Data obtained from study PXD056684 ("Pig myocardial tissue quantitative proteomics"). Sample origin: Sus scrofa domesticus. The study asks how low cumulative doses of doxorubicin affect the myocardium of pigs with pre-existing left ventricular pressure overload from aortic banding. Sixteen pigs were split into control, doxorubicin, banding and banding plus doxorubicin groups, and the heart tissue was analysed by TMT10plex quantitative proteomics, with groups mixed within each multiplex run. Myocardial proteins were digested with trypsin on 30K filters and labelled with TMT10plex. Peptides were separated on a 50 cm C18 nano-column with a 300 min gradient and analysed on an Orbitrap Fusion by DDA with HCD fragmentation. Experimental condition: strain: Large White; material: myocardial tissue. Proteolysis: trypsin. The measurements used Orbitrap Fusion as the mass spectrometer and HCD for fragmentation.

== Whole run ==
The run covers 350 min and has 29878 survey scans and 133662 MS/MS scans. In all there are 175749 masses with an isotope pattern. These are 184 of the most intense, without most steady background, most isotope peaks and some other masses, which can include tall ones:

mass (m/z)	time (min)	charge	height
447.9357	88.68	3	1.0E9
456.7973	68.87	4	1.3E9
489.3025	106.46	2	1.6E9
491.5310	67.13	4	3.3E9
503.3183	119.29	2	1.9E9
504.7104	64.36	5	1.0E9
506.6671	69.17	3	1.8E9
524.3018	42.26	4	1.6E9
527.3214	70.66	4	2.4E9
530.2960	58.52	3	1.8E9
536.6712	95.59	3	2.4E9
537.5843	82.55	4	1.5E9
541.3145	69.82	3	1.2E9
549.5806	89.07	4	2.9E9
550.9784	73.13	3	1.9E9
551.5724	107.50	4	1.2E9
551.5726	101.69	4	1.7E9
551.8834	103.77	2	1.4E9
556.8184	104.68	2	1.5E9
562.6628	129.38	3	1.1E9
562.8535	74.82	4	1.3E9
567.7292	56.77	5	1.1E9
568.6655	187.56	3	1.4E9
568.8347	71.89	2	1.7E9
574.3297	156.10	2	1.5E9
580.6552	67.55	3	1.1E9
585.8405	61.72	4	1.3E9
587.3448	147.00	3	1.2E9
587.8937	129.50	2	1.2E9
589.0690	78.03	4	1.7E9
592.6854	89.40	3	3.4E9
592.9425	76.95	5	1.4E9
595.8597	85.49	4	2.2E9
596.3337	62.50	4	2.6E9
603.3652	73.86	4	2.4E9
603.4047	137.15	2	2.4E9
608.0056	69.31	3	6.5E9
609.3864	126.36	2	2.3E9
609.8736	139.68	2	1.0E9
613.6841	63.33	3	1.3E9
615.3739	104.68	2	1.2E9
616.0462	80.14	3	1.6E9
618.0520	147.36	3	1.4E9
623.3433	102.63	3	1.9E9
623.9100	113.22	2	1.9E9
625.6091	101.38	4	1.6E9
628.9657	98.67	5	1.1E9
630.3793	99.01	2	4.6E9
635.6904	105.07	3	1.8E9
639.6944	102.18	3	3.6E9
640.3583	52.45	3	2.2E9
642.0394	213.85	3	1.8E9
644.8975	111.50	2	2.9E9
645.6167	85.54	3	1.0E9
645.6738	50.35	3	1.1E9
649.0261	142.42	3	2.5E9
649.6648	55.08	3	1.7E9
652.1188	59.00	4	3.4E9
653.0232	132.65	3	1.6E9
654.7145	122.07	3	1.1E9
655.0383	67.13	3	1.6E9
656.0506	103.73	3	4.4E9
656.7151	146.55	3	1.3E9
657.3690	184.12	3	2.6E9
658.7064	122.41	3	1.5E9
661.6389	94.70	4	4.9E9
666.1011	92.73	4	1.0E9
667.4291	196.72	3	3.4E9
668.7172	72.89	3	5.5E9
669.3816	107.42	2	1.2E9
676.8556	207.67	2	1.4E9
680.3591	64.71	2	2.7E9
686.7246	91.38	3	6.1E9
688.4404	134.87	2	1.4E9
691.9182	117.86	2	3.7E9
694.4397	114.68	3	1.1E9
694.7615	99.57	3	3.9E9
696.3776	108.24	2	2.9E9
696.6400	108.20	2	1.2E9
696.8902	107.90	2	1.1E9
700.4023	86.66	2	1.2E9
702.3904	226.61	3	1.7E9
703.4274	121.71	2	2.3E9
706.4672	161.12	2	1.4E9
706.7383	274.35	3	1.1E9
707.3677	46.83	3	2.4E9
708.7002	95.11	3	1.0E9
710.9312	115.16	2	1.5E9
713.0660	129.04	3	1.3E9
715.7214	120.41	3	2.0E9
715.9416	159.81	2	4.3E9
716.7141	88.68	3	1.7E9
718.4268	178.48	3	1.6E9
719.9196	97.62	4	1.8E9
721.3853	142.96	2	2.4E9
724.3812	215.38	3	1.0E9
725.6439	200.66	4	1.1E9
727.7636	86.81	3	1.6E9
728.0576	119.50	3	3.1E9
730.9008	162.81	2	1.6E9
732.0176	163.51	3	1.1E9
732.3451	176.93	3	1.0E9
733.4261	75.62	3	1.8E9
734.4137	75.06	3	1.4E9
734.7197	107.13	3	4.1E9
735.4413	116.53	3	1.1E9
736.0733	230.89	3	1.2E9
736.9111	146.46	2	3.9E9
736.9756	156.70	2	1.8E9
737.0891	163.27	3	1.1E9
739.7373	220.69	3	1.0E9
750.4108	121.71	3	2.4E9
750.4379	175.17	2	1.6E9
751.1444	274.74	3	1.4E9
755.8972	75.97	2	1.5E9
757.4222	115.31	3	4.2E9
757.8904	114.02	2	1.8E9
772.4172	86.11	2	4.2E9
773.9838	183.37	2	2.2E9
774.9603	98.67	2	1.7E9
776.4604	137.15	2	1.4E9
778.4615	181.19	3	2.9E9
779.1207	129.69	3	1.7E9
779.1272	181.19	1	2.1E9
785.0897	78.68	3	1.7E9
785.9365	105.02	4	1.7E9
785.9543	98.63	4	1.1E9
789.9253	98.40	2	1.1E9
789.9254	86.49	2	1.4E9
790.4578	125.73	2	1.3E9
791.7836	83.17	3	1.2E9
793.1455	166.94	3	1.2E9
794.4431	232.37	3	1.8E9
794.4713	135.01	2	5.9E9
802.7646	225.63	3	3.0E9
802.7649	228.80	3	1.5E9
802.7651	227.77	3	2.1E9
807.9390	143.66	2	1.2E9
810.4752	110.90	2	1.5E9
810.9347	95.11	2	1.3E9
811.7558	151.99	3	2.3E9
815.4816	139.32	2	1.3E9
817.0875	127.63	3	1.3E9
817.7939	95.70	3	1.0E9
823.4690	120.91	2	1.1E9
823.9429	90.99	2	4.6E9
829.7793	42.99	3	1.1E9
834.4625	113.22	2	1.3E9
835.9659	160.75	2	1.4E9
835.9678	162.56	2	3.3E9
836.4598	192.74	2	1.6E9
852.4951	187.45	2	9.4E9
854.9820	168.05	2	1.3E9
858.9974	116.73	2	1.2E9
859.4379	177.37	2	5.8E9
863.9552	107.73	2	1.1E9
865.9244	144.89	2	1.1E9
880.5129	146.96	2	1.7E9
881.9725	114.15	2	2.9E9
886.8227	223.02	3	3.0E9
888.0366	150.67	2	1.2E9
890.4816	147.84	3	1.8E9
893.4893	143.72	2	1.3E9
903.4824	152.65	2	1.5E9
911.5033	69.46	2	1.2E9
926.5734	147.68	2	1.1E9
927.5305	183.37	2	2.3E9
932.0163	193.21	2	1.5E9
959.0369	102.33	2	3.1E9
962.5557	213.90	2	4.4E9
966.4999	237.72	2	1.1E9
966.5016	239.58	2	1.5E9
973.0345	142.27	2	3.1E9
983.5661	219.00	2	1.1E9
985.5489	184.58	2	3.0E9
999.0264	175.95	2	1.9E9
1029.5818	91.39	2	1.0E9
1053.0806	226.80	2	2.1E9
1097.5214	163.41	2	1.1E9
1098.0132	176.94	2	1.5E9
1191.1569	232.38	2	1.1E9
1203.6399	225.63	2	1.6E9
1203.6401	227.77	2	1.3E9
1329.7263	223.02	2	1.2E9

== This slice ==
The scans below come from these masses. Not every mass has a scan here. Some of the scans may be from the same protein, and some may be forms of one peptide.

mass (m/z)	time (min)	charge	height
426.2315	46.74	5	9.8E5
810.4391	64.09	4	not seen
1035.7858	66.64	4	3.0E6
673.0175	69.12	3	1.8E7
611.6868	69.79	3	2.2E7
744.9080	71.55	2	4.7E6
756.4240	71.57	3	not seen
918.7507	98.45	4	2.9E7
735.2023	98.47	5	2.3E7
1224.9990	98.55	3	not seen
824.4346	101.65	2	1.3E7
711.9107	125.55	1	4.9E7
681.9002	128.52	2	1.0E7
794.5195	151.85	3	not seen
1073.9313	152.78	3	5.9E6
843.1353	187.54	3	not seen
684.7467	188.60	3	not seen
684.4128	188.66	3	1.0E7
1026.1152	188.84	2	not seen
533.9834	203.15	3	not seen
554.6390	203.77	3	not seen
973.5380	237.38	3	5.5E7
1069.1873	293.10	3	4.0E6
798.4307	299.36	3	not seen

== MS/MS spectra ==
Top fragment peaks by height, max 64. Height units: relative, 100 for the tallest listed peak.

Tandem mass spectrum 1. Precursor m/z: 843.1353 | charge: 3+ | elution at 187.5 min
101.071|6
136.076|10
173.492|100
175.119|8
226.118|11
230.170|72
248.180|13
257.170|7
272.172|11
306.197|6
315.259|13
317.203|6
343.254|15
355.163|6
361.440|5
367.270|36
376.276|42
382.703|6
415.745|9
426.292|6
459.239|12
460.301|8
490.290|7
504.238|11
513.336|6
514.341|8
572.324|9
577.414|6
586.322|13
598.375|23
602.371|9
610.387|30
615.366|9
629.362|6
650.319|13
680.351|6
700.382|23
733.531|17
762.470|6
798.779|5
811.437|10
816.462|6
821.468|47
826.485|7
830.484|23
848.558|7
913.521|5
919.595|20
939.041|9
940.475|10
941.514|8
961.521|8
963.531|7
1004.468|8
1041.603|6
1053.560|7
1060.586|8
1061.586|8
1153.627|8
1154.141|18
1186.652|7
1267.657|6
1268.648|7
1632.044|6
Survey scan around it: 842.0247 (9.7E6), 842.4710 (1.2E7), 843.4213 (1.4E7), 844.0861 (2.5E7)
Fragment annotation: no ion series assigned
Candidate peptides: no confident match

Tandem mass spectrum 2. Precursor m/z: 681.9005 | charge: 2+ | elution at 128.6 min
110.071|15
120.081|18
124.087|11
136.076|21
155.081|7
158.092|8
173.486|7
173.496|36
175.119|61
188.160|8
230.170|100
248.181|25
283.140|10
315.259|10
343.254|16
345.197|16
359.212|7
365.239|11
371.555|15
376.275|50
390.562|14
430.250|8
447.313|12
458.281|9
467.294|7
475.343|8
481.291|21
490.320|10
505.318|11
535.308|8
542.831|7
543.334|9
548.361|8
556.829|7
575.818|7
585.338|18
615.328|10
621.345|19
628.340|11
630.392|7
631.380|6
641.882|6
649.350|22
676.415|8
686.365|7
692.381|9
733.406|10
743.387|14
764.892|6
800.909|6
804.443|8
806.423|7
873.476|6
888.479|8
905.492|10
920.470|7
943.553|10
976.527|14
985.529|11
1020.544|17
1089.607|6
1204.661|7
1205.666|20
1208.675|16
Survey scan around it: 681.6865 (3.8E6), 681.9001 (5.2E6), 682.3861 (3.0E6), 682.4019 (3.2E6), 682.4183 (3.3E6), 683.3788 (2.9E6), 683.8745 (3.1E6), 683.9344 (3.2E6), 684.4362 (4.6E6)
Fragment annotation:
120.081 → F immonium
158.092 → y1-NH3
175.119 → y1
230.170 → intact tag
315.259 → a1
343.254 → b1
490.320 → b2
630.392 → y6
733.406 → b4
804.443 → b5
873.476 → y8
905.492 → b6
976.527 → b7
1020.544 → y9
1089.607 → b8
Candidate peptides:
1. [TMT6plex]-LFNEATAIVR | 99%
Protein: Neurodegeneration with brain iron accumulation 4 (A0A8D1KHQ1)

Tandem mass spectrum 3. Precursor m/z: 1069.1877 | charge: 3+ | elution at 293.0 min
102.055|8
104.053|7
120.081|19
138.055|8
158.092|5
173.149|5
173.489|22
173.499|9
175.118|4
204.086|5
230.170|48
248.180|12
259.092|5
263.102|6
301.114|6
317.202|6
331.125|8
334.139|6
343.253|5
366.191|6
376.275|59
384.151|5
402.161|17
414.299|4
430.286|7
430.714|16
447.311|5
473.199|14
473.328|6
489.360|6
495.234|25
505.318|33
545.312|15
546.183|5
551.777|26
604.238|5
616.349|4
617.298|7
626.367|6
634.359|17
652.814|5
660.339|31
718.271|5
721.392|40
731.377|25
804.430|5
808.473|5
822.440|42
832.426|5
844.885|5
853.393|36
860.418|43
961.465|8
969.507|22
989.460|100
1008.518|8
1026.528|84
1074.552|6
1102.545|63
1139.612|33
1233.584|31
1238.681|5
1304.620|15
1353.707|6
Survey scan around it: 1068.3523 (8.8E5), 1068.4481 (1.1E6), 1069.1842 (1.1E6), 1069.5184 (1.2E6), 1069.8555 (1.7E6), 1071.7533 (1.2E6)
Fragment annotation: no ion series assigned
Candidate peptides: unknown

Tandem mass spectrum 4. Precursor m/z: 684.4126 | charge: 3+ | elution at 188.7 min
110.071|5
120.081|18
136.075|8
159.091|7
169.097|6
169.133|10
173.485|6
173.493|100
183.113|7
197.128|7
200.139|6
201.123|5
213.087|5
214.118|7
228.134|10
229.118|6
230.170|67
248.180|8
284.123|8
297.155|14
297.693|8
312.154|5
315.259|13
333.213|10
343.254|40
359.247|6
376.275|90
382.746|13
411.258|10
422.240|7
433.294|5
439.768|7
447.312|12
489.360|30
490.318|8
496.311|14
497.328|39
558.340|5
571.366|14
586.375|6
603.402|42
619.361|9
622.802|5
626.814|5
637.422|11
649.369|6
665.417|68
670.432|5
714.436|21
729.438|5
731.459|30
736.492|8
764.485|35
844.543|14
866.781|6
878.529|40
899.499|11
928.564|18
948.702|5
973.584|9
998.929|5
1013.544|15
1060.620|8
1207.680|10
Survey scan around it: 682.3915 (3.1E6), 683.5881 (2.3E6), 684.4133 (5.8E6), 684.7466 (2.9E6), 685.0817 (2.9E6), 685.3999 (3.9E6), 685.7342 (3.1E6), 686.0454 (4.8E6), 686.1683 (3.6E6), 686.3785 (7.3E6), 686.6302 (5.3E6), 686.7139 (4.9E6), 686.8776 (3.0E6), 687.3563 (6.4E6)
Fragment annotation:
169.097 → internal-PA
183.113 → internal-LS-H2O
200.139 → internal-NL-CO
201.123 → internal-LS
214.118 → internal-VN
228.134 → internal-NL
230.170 → intact tag
315.259 → a1
343.254 → b1
359.247 → y1-NH3
376.275 → y1
422.240 → internal-PGPAV
489.360 → y2
497.328 → b3
586.375 → y3-NH3
603.402 → y3
637.422 → a5
665.417 → b5
714.436 → y4-NH3
731.459 → y4
736.492 → a6
764.485 → b6
844.543 → y5
878.529 → b7
973.584 → y6
1060.620 → y7
1207.680 → b10
Candidate peptides:
1. [TMT6plex]-LPGPAVNLSEIQNIK[TMT6plex] | 99%
Protein: Small muscular protein (SMPX, Q0MUU2)
Further peaks fit a co-eluting peptide: [TMT6plex]-ILDVNDNIPVIENK[TMT6plex] [z=3] - y2 490.318, b3 571.366, y3 619.361, b4 670.432, b6 899.499, y6 928.564, b7 1013.544

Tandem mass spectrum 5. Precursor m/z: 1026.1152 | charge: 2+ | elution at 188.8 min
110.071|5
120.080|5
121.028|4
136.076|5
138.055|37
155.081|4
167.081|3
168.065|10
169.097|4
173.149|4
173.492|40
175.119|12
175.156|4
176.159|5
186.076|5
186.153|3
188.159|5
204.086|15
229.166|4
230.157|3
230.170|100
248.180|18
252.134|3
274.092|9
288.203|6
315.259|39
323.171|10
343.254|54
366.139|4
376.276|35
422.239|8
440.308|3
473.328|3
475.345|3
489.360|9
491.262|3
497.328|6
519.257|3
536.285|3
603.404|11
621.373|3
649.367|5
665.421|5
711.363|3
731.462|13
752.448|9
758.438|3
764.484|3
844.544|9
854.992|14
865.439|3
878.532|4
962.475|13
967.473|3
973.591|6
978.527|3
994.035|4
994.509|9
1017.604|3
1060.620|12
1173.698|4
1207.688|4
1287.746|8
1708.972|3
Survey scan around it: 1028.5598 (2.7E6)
The same neutral mass as scan 4, at another charge and at about the same time. The peaks in common include scan 4's b10, y1, y2, y3, y4, y5, y6 and y7.
Fragment annotation:
230.170 → intact tag
252.134 → internal-PGP
315.259 → a1
323.171 → internal-PGPA
343.254 → b1
376.276 → y1
422.239 → internal-PGPAV
440.308 → b2
489.360 → y2
497.328 → b3
536.285 → internal-PGPAVN
603.404 → y3
665.421 → b5
731.462 → y4
764.484 → b6
844.544 → y5
854.992 → y14++
878.532 → b7
973.591 → y6
1017.604 → precursor-NH3++
1060.620 → y7
1173.698 → y8
1207.688 → b10
1287.746 → y9
1708.972 → y14
Candidate peptides:
1. [TMT6plex]-LPGPAVNLSEIQNIK[TMT6plex] | 99%
Protein: Small muscular protein (SMPX, Q0MUU2)

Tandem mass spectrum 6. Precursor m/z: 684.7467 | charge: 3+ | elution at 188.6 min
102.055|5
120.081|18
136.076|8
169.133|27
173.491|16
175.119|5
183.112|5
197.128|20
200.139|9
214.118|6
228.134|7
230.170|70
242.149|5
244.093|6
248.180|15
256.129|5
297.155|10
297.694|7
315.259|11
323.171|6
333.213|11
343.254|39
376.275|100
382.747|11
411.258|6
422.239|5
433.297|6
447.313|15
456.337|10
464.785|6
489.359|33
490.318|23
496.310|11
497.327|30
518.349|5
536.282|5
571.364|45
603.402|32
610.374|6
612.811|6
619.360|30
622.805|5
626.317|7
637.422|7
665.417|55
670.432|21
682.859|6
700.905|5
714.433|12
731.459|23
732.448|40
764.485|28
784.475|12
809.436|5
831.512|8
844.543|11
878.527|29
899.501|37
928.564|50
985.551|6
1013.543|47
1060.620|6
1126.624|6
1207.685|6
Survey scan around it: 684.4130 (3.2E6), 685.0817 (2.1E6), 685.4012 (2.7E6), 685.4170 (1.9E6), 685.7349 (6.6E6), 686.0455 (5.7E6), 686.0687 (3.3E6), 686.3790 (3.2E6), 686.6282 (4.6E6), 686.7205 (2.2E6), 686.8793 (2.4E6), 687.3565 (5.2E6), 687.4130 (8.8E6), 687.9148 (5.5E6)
Fragment annotation:
102.055 → E immonium
230.170 → intact tag
315.259 → a1
323.171 → internal-PGPA
343.254 → b1
376.275 → y1
422.239 → internal-PGPAV
489.359 → y2
497.327 → b3
536.282 → internal-PGPAVN
603.402 → y3
637.422 → a5
665.417 → b5
714.433 → y4-NH3
731.459 → y4
764.485 → b6
844.543 → y5
878.527 → b7
1060.620 → y7
1207.685 → b10
Candidate peptides:
1. [TMT6plex]-LPGPAVNLSEIQNIK[TMT6plex] at M+1 | 99%
Protein: Small muscular protein (SMPX, Q0MUU2)

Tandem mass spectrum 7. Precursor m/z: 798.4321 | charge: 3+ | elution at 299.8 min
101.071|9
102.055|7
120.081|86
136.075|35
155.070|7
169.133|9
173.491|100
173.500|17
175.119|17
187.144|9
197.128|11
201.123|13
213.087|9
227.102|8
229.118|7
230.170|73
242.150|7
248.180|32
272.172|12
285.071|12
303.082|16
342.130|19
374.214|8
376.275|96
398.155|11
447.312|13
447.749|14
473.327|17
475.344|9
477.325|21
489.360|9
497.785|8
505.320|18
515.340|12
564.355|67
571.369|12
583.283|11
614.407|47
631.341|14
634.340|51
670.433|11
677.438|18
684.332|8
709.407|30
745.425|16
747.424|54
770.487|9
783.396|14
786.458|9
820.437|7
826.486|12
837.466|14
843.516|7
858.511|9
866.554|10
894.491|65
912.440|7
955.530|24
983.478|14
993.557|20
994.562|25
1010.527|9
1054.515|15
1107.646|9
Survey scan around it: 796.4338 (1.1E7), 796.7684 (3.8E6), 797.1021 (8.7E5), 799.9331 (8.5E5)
Fragment annotation:
102.055 → E immonium
120.081 → F immonium
175.119 → y1
230.170 → intact tag
342.130 → internal-PDE
515.340 → b3
583.283 → y5
614.407 → b4
684.332 → y6
783.396 → y7
826.486 → b6
912.440 → y8
955.530 → b7
983.478 → y9
1054.515 → y10
Candidate peptides:
1. [TMT6plex]-VSVVPDEVATIAAEVTSFSSR | 99%
Protein: FAD synthase (FLAD1, A0A8D0Y1Z8)

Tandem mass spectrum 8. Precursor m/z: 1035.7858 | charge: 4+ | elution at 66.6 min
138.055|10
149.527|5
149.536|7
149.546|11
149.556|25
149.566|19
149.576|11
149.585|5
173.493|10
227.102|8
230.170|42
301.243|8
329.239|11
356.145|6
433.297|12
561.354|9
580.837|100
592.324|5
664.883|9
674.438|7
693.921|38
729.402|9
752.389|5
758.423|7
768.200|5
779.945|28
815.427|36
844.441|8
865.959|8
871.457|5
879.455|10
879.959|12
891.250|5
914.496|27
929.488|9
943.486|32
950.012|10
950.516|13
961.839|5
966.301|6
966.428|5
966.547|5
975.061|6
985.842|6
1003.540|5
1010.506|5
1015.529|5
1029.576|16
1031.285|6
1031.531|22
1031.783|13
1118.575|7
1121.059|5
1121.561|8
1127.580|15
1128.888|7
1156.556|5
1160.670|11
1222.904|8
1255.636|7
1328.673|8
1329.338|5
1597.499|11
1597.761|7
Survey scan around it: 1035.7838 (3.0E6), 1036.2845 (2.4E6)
Fragment annotation:
227.102 → internal-PE
230.170 → intact tag
301.243 → a1
329.239 → b1
356.145 → internal-PEE
433.297 → y2
561.354 → y3
580.837 → b7++
664.883 → b9++
674.438 → y4
693.921 → y8++
729.402 → b10++
779.945 → y10++
815.427 → b12++
865.959 → y12++
879.455 → b14++
879.959 → b14++ M+1
914.496 → y13++
943.486 → b15++
950.012 → y14++
950.516 → y14++ M+1
1029.576 → y7
1031.285 → precursor-NH3++++
1031.531 → precursor-NH3++++ M+1
1031.783 → precursor-NH3++++ M+2
1118.575 → y17-H2O++
1121.059 → b18++
1121.561 → b18++ M+1
1127.580 → y17++
1160.670 → b7
1255.636 → y20++
Candidate peptides:
1. [TMT6plex]-VSQGSK[TMT6plex]DPAEGDGAQPEEAPGDGDK[TMT6plex]PEEIQGK[TMT6plex] at M+1 | 99%
Protein: Neutral alpha-glucosidase AB (GANAB, P79403)

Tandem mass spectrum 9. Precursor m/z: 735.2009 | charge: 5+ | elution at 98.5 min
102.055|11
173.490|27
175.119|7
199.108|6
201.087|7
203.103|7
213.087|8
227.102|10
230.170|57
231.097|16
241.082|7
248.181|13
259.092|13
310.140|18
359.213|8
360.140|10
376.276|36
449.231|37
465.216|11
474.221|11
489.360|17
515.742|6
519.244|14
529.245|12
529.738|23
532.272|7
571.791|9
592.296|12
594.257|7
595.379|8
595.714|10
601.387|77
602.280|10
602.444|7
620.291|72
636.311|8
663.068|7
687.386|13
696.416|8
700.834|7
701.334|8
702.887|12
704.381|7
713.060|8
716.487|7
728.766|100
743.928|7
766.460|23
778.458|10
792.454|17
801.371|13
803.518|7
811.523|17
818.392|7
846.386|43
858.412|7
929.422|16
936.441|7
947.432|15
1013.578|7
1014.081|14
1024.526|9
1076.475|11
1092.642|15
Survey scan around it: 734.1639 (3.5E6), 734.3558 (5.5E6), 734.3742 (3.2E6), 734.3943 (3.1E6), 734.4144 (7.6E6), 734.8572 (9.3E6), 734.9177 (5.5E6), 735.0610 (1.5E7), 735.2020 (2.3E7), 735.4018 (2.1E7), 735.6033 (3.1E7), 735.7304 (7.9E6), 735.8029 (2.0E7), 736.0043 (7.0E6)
Fragment annotation:
102.055 → E immonium
199.108 → internal-TP
201.087 → internal-EA
203.103 → internal-ET-CO
213.087 → internal-ET-H2O
227.102 → internal-PE
230.170 → intact tag
231.097 → internal-ET
241.082 → internal-EE-H2O
259.092 → internal-EE
359.213 → b1
360.140 → internal-ETE
376.276 → y1
519.244 → b2
592.296 → a3
595.379 → y10+++
595.714 → y10+++ M+1
601.387 → y4
602.280 → b3-H2O
620.291 → b3
696.416 → y13+++
728.766 → y14+++
766.460 → y15+++
811.523 → y6
818.392 → a5
846.386 → b5
929.422 → b6-H2O
947.432 → b6
1076.475 → b7
1092.642 → y14++
Candidate peptides:
1. [TMT6plex]-EC[Carbamidomethyl]TPETEEAVLPTSDEEK[TMT6plex]K[TMT6plex]PIPGAK[TMT6plex] | 99%
Protein: Small muscular protein (SMPX, Q0MUU2)

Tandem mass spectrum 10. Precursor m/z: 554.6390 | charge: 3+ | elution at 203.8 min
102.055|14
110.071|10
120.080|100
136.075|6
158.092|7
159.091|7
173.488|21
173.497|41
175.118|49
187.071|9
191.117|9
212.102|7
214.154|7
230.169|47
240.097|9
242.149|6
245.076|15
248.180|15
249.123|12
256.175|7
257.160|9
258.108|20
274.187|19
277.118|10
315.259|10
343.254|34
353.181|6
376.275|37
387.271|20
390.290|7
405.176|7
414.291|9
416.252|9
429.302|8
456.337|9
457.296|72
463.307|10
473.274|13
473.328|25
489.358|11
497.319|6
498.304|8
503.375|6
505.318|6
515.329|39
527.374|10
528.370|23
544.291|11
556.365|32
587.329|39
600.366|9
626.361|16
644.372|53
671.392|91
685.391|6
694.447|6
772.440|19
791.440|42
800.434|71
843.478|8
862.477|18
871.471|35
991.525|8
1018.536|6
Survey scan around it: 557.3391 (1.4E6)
Fragment annotation:
102.055 → E immonium
120.080 → F immonium
158.092 → y1-NH3
175.118 → y1
214.154 → internal-QL-CO
230.169 → intact tag
240.097 → internal-EQ-H2O
242.149 → internal-QL
245.076 → internal-DE
249.123 → internal-FE-CO
256.175 → y2-H2O
257.160 → y2-NH3
258.108 → internal-EQ
274.187 → y2
277.118 → internal-FE
315.259 → a1
343.254 → b1
387.271 → y3
405.176 → internal-FEQ
429.302 → a2
457.296 → b2
497.319 → y4-H2O
498.304 → y4-NH3
515.329 → y4
528.370 → a3
556.365 → b3
626.361 → y5-H2O
644.372 → y5
671.392 → b4
772.440 → a5
791.440 → y6
800.434 → b5
843.478 → a6
862.477 → y7
871.471 → b6
991.525 → y8
1018.536 → b7
Candidate peptides:
1. [TMT6plex]-LNVDEAFEQLVR | 99%
Protein: RAS related (RRAS, A0A8D0Q972)

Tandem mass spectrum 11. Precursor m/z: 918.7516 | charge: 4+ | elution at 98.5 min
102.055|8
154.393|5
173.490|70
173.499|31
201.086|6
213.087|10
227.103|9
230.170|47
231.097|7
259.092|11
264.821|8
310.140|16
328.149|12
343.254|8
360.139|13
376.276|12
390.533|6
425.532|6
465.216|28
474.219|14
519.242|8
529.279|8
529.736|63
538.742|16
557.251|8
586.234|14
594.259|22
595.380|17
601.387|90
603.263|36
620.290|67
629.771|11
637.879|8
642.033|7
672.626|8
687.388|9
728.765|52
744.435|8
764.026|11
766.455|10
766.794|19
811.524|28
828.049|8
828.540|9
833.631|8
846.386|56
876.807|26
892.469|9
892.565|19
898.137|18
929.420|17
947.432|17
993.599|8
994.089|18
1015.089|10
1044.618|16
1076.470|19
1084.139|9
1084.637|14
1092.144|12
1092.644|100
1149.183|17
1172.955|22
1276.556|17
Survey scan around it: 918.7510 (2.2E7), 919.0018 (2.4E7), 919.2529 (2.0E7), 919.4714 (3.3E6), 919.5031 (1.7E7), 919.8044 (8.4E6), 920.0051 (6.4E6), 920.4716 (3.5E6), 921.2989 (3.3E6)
Same neutral mass as scan 9, in a different charge state and at about the same time. The peaks in common include scan 9's b7, y1, y4, y6, y10+++, y14++, y14+++ and y15+++.
Fragment annotation:
102.055 → E immonium
201.086 → internal-EA
213.087 → internal-ET-H2O
227.103 → internal-PE
230.170 → intact tag
231.097 → internal-ET
259.092 → internal-EE
310.140 → internal-TPE-H2O
328.149 → internal-TPE
360.139 → internal-ETE
376.276 → y1
519.242 → b2
586.234 → internal-PETEE
595.380 → y10+++
601.387 → y4
620.290 → b3
728.765 → y14+++
766.455 → y15+++
766.794 → y15+++ M+1
811.524 → y6
828.049 → y9++
846.386 → b5
892.565 → y10++
929.420 → b6-H2O
947.432 → b6
993.599 → y12++
1076.470 → b7
1084.139 → y14-NH3++
1084.637 → y14-NH3++ M+1
1092.644 → y14++
1149.183 → y15++
1276.556 → b9
Candidate peptides:
1. [TMT6plex]-EC[Carbamidomethyl]TPETEEAVLPTSDEEK[TMT6plex]K[TMT6plex]PIPGAK[TMT6plex] | 99%
Protein: Small muscular protein (SMPX, Q0MUU2)

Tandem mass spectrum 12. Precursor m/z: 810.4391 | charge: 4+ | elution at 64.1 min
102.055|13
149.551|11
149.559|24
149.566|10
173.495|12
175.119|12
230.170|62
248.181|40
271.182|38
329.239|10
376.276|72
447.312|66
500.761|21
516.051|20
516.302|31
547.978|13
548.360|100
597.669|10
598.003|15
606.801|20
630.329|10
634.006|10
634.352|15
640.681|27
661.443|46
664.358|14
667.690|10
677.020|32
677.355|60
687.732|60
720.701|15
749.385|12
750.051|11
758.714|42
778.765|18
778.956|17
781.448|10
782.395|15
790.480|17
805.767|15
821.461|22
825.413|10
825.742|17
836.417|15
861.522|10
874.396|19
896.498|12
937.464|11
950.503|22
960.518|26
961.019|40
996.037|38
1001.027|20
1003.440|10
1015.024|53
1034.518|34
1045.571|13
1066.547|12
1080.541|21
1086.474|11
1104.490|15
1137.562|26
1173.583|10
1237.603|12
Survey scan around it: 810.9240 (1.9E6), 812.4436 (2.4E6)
Fragment annotation:
102.055 → E immonium
230.170 → intact tag
376.276 → y1
597.669 → b9+++
598.003 → b9+++ M+1
640.681 → b10+++
664.358 → b11+++
749.385 → y4
836.417 → y5
937.464 → y6
960.518 → b10++
961.019 → b10++ M+1
996.037 → b11++
1034.518 → y7
1045.571 → b12++
Candidate peptides:
1. [TMT6plex]-K[TMT6plex]K[TMT6plex]EC[Carbamidomethyl]TPETEEAVLPTSDEEK[TMT6plex] at M+2 | 99%
Protein: Small muscular protein (SMPX, Q0MUU2)

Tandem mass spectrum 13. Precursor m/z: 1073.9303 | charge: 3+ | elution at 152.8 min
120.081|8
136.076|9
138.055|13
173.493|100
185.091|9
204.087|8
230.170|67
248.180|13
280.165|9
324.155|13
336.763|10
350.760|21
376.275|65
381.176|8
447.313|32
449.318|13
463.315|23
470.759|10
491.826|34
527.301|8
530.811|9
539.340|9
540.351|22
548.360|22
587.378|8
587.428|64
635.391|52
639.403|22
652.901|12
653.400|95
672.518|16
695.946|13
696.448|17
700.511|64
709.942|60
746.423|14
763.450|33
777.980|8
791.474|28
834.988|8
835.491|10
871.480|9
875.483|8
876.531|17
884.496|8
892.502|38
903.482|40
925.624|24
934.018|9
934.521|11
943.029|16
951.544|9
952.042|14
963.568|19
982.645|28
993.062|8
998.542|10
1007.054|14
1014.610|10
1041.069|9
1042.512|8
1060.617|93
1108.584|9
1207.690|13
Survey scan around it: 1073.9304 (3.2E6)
Fragment annotation:
120.081 → F immonium
136.076 → Y immonium
185.091 → internal-PS
230.170 → intact tag
324.155 → internal-PPE
350.760 → b2++
376.275 → y1
381.176 → internal-GPPE
447.313 → y2
463.315 → b4++
491.826 → b5++
530.811 → y8++
540.351 → b6++
548.360 → y3
587.428 → b1
635.391 → y4
653.400 → b8++
672.518 → a2
700.511 → b2
709.942 → b9++
746.423 → y5-NH3
763.450 → y5
791.474 → b10++
834.988 → b11++
835.491 → b11++ M+1
876.531 → y6
892.502 → b12++
925.624 → b4
934.018 → b13-H2O++
934.521 → b13-NH3++
943.029 → b13++
963.568 → y7
982.645 → b5
998.542 → b14-NH3++
1007.054 → b14++
1060.617 → y8
1207.690 → y9
Candidate peptides:
1. [TMT6plex]-K[TMT6plex]IPQGPPEIYSDTQFPSLQSTAK[TMT6plex] | 99%
Protein: CDV3 homolog (CDV3, A0A8D1R4B9)

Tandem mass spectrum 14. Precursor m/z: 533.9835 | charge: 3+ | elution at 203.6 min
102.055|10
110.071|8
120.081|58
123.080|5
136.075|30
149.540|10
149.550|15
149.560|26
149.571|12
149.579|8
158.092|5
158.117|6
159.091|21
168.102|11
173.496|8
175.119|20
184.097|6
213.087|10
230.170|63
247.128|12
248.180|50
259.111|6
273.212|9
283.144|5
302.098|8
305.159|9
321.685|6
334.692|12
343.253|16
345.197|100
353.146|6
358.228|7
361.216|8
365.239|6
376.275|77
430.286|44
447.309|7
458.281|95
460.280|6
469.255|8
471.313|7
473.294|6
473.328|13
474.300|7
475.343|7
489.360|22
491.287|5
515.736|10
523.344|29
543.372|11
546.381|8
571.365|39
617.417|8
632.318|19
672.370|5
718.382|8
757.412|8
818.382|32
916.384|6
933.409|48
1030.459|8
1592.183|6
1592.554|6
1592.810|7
Fragment annotation: no ion series assigned
Candidate peptides: no peptide assigned

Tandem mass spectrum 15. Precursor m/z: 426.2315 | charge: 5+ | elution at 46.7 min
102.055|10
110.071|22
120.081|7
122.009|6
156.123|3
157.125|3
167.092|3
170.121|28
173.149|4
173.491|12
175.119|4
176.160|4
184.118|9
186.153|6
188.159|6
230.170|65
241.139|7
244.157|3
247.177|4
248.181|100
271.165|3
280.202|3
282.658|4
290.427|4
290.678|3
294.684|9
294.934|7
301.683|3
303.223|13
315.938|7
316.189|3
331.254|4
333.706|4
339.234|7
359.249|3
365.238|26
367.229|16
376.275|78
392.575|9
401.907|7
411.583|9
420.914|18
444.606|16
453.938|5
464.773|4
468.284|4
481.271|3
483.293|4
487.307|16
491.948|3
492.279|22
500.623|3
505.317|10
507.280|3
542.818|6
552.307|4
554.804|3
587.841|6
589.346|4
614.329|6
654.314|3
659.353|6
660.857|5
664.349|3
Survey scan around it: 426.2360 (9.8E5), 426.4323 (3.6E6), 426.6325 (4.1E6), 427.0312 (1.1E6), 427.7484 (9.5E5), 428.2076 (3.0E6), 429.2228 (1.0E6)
Fragment annotation: no ion series assigned
Candidate peptides: none found

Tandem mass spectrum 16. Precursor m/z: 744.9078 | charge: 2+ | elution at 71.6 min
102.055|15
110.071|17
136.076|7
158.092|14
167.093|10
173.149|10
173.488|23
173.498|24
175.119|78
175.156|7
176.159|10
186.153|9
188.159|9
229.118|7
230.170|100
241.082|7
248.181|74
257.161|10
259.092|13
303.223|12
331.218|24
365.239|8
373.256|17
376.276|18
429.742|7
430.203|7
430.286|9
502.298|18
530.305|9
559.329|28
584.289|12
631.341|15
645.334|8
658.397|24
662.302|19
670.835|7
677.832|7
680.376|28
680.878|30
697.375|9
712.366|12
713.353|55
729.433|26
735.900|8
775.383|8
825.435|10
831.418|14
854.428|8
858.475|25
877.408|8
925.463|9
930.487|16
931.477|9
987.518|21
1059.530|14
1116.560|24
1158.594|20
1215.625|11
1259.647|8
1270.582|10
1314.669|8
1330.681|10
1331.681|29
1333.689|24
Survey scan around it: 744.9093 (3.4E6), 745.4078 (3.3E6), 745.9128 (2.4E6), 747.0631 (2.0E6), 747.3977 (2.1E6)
Fragment annotation:
102.055 → E immonium
158.092 → y1-NH3
175.119 → y1
230.170 → intact tag
257.161 → y2-NH3
303.223 → a1
331.218 → b1
373.256 → y3
430.286 → b2
502.298 → y4
559.329 → b3
631.341 → y5
658.397 → b4
729.433 → b5
735.900 → precursor-H2O++
831.418 → y7
858.475 → b6
930.487 → y8
987.518 → b7
1059.530 → y9
1116.560 → b8
1158.594 → y10
1215.625 → b9
Candidate peptides:
1. [TMT6plex]-TVEVAEEEVVR | 99%
Protein: Metadherin (A0A8D0T7B9)

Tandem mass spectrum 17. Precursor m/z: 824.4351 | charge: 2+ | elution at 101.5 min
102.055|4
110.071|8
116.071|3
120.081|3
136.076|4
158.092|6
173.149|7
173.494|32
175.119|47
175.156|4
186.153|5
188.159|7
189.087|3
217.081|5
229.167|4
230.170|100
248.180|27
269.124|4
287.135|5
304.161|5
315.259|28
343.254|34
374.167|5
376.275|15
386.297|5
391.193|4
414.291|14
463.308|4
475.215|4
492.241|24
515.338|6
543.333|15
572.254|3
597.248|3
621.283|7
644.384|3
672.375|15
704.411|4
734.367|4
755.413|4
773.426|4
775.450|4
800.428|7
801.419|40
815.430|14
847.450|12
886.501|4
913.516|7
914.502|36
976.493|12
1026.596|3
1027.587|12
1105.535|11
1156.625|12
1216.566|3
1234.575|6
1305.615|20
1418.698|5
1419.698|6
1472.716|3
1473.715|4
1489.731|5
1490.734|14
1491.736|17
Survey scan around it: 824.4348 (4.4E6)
Fragment annotation: no ion series assigned
Candidate peptides: unknown
Some peaks fit a peptide that may have been co-isolated: [TMT6plex]-LAEQELIETSER [z=2] - y1 175.119, y2 304.161, y3 391.193, b2 414.291, y4 492.241, b3 543.333, y5 621.283, y6 734.367, y7 847.450, b6 913.516, y8 976.493

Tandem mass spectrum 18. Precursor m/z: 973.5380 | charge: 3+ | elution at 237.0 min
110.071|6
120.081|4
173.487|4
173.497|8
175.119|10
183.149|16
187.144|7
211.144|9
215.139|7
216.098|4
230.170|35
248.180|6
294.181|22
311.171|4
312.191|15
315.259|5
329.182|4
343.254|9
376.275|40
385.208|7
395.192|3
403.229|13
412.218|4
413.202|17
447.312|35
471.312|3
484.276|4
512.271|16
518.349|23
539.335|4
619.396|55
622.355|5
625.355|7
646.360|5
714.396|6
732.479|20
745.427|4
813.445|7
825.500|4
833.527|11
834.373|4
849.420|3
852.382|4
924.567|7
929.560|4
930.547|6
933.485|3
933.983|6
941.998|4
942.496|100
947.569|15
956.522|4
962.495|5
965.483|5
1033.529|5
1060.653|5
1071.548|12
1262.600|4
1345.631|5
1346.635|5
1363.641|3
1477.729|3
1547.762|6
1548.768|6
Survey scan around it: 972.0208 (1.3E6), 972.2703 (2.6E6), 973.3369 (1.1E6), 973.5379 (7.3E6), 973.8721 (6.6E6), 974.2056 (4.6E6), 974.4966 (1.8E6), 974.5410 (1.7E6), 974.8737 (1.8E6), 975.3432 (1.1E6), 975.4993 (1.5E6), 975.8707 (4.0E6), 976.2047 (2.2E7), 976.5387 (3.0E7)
Fragment annotation:
230.170 → intact tag
315.259 → a1
343.254 → b1
376.275 → y1
539.335 → y2
825.500 → b6
924.567 → b7
Candidate peptides:
1. [TMT6plex]-LPQGSLVPYVPNAVEQASEAVYK[TMT6plex] at M+1 | 35%
2. [TMT6plex]-QPK[TMT6plex]HVRGQNVEMSMLNAYK[TMT6plex] at M+1 | 15%
The fragments do not clearly separate these candidates.
Protein: FAD synthase (FLAD1, A0A8D0Y1Z8), if the peptide is right

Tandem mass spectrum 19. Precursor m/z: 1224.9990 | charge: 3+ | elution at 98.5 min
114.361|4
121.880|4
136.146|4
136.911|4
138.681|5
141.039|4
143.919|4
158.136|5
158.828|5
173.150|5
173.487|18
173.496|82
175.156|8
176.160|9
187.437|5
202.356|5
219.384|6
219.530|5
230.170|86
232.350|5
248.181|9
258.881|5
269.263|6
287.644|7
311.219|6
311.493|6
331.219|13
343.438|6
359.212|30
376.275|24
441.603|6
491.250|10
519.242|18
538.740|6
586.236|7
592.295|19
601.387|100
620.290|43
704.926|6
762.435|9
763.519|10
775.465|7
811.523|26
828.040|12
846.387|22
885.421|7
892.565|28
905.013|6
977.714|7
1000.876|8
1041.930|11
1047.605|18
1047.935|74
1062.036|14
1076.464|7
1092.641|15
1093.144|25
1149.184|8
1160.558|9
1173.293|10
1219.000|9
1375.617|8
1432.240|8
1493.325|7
Fragment annotation:
230.170 → intact tag
331.219 → a1
359.212 → b1
376.275 → y1
491.250 → a2
519.242 → b2
586.236 → internal-PETEE
592.295 → a3
601.387 → y4
620.290 → b3
763.519 → y8++
811.523 → y6
828.040 → y9++
846.387 → b5
892.565 → y10++
1076.464 → b7
1092.641 → y14++
1093.144 → y14++ M+1
1149.184 → y15++
1219.000 → precursor-NH3+++
1375.617 → b10
Candidate peptides:
1. [TMT6plex]-EC[Carbamidomethyl]TPETEEAVLPTSDEEK[TMT6plex]K[TMT6plex]PIPGAK[TMT6plex] at M+1 | 99%
Protein: Small muscular protein (SMPX, Q0MUU2)

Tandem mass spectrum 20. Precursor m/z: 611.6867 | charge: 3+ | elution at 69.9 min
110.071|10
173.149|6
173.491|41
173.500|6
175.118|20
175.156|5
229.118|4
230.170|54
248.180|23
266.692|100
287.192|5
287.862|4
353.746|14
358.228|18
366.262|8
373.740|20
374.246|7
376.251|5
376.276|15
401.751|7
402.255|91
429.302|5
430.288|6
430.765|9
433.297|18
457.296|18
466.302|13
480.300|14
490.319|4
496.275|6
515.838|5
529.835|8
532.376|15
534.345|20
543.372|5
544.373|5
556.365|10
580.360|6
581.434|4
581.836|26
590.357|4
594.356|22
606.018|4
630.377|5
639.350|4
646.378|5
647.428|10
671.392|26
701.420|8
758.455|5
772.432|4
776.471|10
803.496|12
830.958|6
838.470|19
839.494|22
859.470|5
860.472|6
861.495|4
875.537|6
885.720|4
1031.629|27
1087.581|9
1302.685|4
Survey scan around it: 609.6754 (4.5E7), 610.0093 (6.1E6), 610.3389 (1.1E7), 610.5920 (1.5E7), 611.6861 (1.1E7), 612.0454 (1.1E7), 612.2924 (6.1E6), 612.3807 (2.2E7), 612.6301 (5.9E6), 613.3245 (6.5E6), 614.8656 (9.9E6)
Fragment annotation:
175.118 → y1
230.170 → intact tag
266.692 → y2++
287.192 → b1
358.228 → b2
373.740 → y4++
429.302 → a3
457.296 → b3
532.376 → y2
556.365 → b4
581.836 → y8++
630.377 → y3-NH3
639.350 → y9++
671.392 → b5
772.432 → b6
859.470 → b7
861.495 → y5
1087.581 → b9
Candidate peptides:
1. [TMT6plex]-GAVVDTSLDVDK[TMT6plex]R | 99%
Protein: Dehydrogenase/reductase SDR family member 7B (DHRS7B, A0A8D0RQB6)
Further peaks fit a co-eluting peptide: [TMT6plex]-TK[TMT6plex]DGVVEITGK[TMT6plex] [z=3] - y1 376.276, y2 433.297, y3 534.345, y4 647.428, y5 776.471, b3 803.496, y6 875.537, y8 1031.629

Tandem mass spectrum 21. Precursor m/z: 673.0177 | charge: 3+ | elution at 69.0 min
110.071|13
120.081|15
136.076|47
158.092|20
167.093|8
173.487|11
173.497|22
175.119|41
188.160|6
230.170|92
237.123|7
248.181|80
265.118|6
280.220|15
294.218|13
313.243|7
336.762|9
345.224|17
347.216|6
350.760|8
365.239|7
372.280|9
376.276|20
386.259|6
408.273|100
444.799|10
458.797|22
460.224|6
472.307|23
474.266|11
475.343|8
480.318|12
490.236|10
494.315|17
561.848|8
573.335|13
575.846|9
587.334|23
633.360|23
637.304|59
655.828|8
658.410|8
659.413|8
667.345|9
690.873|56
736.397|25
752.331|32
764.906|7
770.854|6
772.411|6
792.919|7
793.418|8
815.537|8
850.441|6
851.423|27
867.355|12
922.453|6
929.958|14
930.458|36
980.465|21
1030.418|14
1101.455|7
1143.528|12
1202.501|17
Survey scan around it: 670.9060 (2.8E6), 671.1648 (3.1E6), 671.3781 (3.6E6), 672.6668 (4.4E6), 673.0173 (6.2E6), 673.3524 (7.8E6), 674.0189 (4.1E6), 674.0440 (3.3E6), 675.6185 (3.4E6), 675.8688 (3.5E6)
Fragment annotation:
120.081 → F immonium
136.076 → Y immonium
158.092 → y1-NH3
175.119 → y1
230.170 → intact tag
294.218 → b1++
350.760 → b2++
408.273 → b3++
458.797 → b4++
490.236 → y5
494.315 → b5++
575.846 → b6++
633.360 → b7++
637.304 → y6
667.345 → precursor-NH3+++
690.873 → b8++
752.331 → y7
792.919 → b10++
793.418 → b10++ M+1
815.537 → b3
867.355 → y8
1030.418 → y9
1101.455 → y10
1202.501 → y11
Candidate peptides:
1. [TMT6plex]-K[TMT6plex]LDTAYDDFGNSGR | 99%
Protein: Dipeptidyl peptidase 1 (A0A8D1JRG7)

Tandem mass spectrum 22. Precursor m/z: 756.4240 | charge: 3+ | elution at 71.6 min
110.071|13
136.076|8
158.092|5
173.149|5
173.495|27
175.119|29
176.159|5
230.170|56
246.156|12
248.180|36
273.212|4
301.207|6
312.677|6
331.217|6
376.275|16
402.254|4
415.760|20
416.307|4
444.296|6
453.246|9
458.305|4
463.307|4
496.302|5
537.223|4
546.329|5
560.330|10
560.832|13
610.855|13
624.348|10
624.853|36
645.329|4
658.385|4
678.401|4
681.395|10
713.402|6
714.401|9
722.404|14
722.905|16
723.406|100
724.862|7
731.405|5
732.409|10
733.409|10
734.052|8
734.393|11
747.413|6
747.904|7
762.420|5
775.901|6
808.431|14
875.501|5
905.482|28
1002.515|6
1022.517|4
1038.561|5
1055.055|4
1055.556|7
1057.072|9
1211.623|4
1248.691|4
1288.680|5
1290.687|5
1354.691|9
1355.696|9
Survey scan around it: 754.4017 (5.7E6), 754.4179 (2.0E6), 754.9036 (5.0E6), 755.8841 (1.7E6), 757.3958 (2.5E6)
Fragment annotation:
158.092 → y1-NH3
175.119 → y1
230.170 → intact tag
312.677 → y6++
453.246 → y9++
496.302 → b4++
560.330 → b5++
560.832 → b5++ M+1
624.348 → y6
624.853 → b6++
681.395 → b7++
808.431 → y8
905.482 → y9
1248.691 → b6
Candidate peptides:
1. [TMT6plex]-K[TMT6plex]FQEQELPPSPPSAPR at M+1 | 85%
Protein: RAS related (RRAS, A0A8D0Q972)

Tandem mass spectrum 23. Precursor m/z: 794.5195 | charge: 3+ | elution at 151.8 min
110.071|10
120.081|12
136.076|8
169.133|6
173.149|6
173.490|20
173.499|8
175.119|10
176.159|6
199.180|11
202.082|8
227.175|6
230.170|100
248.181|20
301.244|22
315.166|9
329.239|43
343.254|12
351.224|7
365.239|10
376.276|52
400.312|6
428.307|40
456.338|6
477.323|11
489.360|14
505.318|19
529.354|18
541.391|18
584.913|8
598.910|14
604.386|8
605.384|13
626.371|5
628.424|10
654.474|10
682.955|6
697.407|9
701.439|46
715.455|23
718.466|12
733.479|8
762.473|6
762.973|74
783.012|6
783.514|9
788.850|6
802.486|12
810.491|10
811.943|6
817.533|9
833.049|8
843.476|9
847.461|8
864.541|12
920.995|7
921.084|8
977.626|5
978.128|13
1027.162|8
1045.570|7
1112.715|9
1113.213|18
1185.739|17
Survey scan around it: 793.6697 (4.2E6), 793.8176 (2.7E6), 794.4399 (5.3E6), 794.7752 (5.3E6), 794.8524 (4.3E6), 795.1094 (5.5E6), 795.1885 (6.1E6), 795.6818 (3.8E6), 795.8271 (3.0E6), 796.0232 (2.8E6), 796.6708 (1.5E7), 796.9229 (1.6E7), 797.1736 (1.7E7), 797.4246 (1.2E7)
Fragment annotation:
230.170 → intact tag
301.244 → a1
329.239 → b1
351.224 → y4-NH3++
376.276 → y1
400.312 → a2
428.307 → b2
477.323 → y2
541.391 → b3
598.910 → b8++
605.384 → y3
654.474 → b4
682.955 → b10++
701.439 → y4-NH3
718.466 → y4
733.479 → b11++
783.012 → b12++
783.514 → b12++ M+1
788.850 → precursor-NH3+++
817.533 → y5
864.541 → y13++
921.084 → y14++
977.626 → y15++
1027.162 → y16++
1185.739 → y9
Candidate peptides:
1. [TMT6plex]-VVIIGAGK[TMT6plex]PATVVLQTK[TMT6plex] | 99%
Protein: Neutral alpha-glucosidase AB (GANAB, P79403)

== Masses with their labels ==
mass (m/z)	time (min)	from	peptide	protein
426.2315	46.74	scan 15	not assigned	-
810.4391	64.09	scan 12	[TMT6plex]-K[TMT6plex]K[TMT6plex]EC[Carbamidomethyl]TPETEEAVLPTSDEEK[TMT6plex] at M+2	SMPX
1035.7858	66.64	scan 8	[TMT6plex]-VSQGSK[TMT6plex]DPAEGDGAQPEEAPGDGDK[TMT6plex]PEEIQGK[TMT6plex] at M+1	GANAB
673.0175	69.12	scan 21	[TMT6plex]-K[TMT6plex]LDTAYDDFGNSGR	Dipeptidyl peptidase 1 (A0A8D1JRG7)
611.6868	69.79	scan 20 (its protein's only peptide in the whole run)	[TMT6plex]-GAVVDTSLDVDK[TMT6plex]R	DHRS7B (rests on one peptide)
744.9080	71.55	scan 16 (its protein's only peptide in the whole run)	[TMT6plex]-TVEVAEEEVVR	Metadherin (A0A8D0T7B9) (rests on one peptide)
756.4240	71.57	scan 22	[TMT6plex]-K[TMT6plex]FQEQELPPSPPSAPR at M+1	RRAS
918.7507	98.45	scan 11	[TMT6plex]-EC[Carbamidomethyl]TPETEEAVLPTSDEEK[TMT6plex]K[TMT6plex]PIPGAK[TMT6plex]	SMPX
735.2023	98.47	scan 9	[TMT6plex]-EC[Carbamidomethyl]TPETEEAVLPTSDEEK[TMT6plex]K[TMT6plex]PIPGAK[TMT6plex]	SMPX
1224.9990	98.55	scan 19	[TMT6plex]-EC[Carbamidomethyl]TPETEEAVLPTSDEEK[TMT6plex]K[TMT6plex]PIPGAK[TMT6plex] at M+1	SMPX
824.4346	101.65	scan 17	not assigned	-
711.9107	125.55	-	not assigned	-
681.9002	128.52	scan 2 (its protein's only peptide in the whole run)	[TMT6plex]-LFNEATAIVR	Neurodegeneration with brain iron accumulation 4 (A0A8D1KHQ1) (rests on one peptide)
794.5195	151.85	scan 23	[TMT6plex]-VVIIGAGK[TMT6plex]PATVVLQTK[TMT6plex]	GANAB
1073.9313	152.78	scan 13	[TMT6plex]-K[TMT6plex]IPQGPPEIYSDTQFPSLQSTAK[TMT6plex]	CDV3
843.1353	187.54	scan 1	not assigned	-
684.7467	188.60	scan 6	[TMT6plex]-LPGPAVNLSEIQNIK[TMT6plex] at M+1	SMPX
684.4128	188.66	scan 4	[TMT6plex]-LPGPAVNLSEIQNIK[TMT6plex]	SMPX
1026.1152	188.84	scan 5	[TMT6plex]-LPGPAVNLSEIQNIK[TMT6plex]	SMPX
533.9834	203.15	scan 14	not assigned	-
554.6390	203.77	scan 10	[TMT6plex]-LNVDEAFEQLVR	RRAS
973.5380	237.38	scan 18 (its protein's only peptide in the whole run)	[TMT6plex]-LPQGSLVPYVPNAVEQASEAVYK[TMT6plex] at M+1 (only a guess)	FLAD1, if the peptide is right (rests on one peptide)
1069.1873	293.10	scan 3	not assigned	-
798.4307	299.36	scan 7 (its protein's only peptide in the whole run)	[TMT6plex]-VSVVPDEVATIAAEVTSFSSR	FLAD1 (rests on one peptide)

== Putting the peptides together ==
- Scans 4, 5, 6, 9, 11, 12 and 19: 3 peptides of Small muscular protein (SMPX, Q0MUU2). These scans cover residues 33-59 and 61-75 of its 86 residues.
- Scans 8 and 23: 2 peptides of Neutral alpha-glucosidase AB (GANAB, P79403). These scans cover residues 186-217 and 892-908 of its 944 residues.
- Scans 10 and 22: 2 peptides of RAS related (RRAS, A0A8D0Q972). These scans cover residues 177-188 and 192-207 of its 218 residues.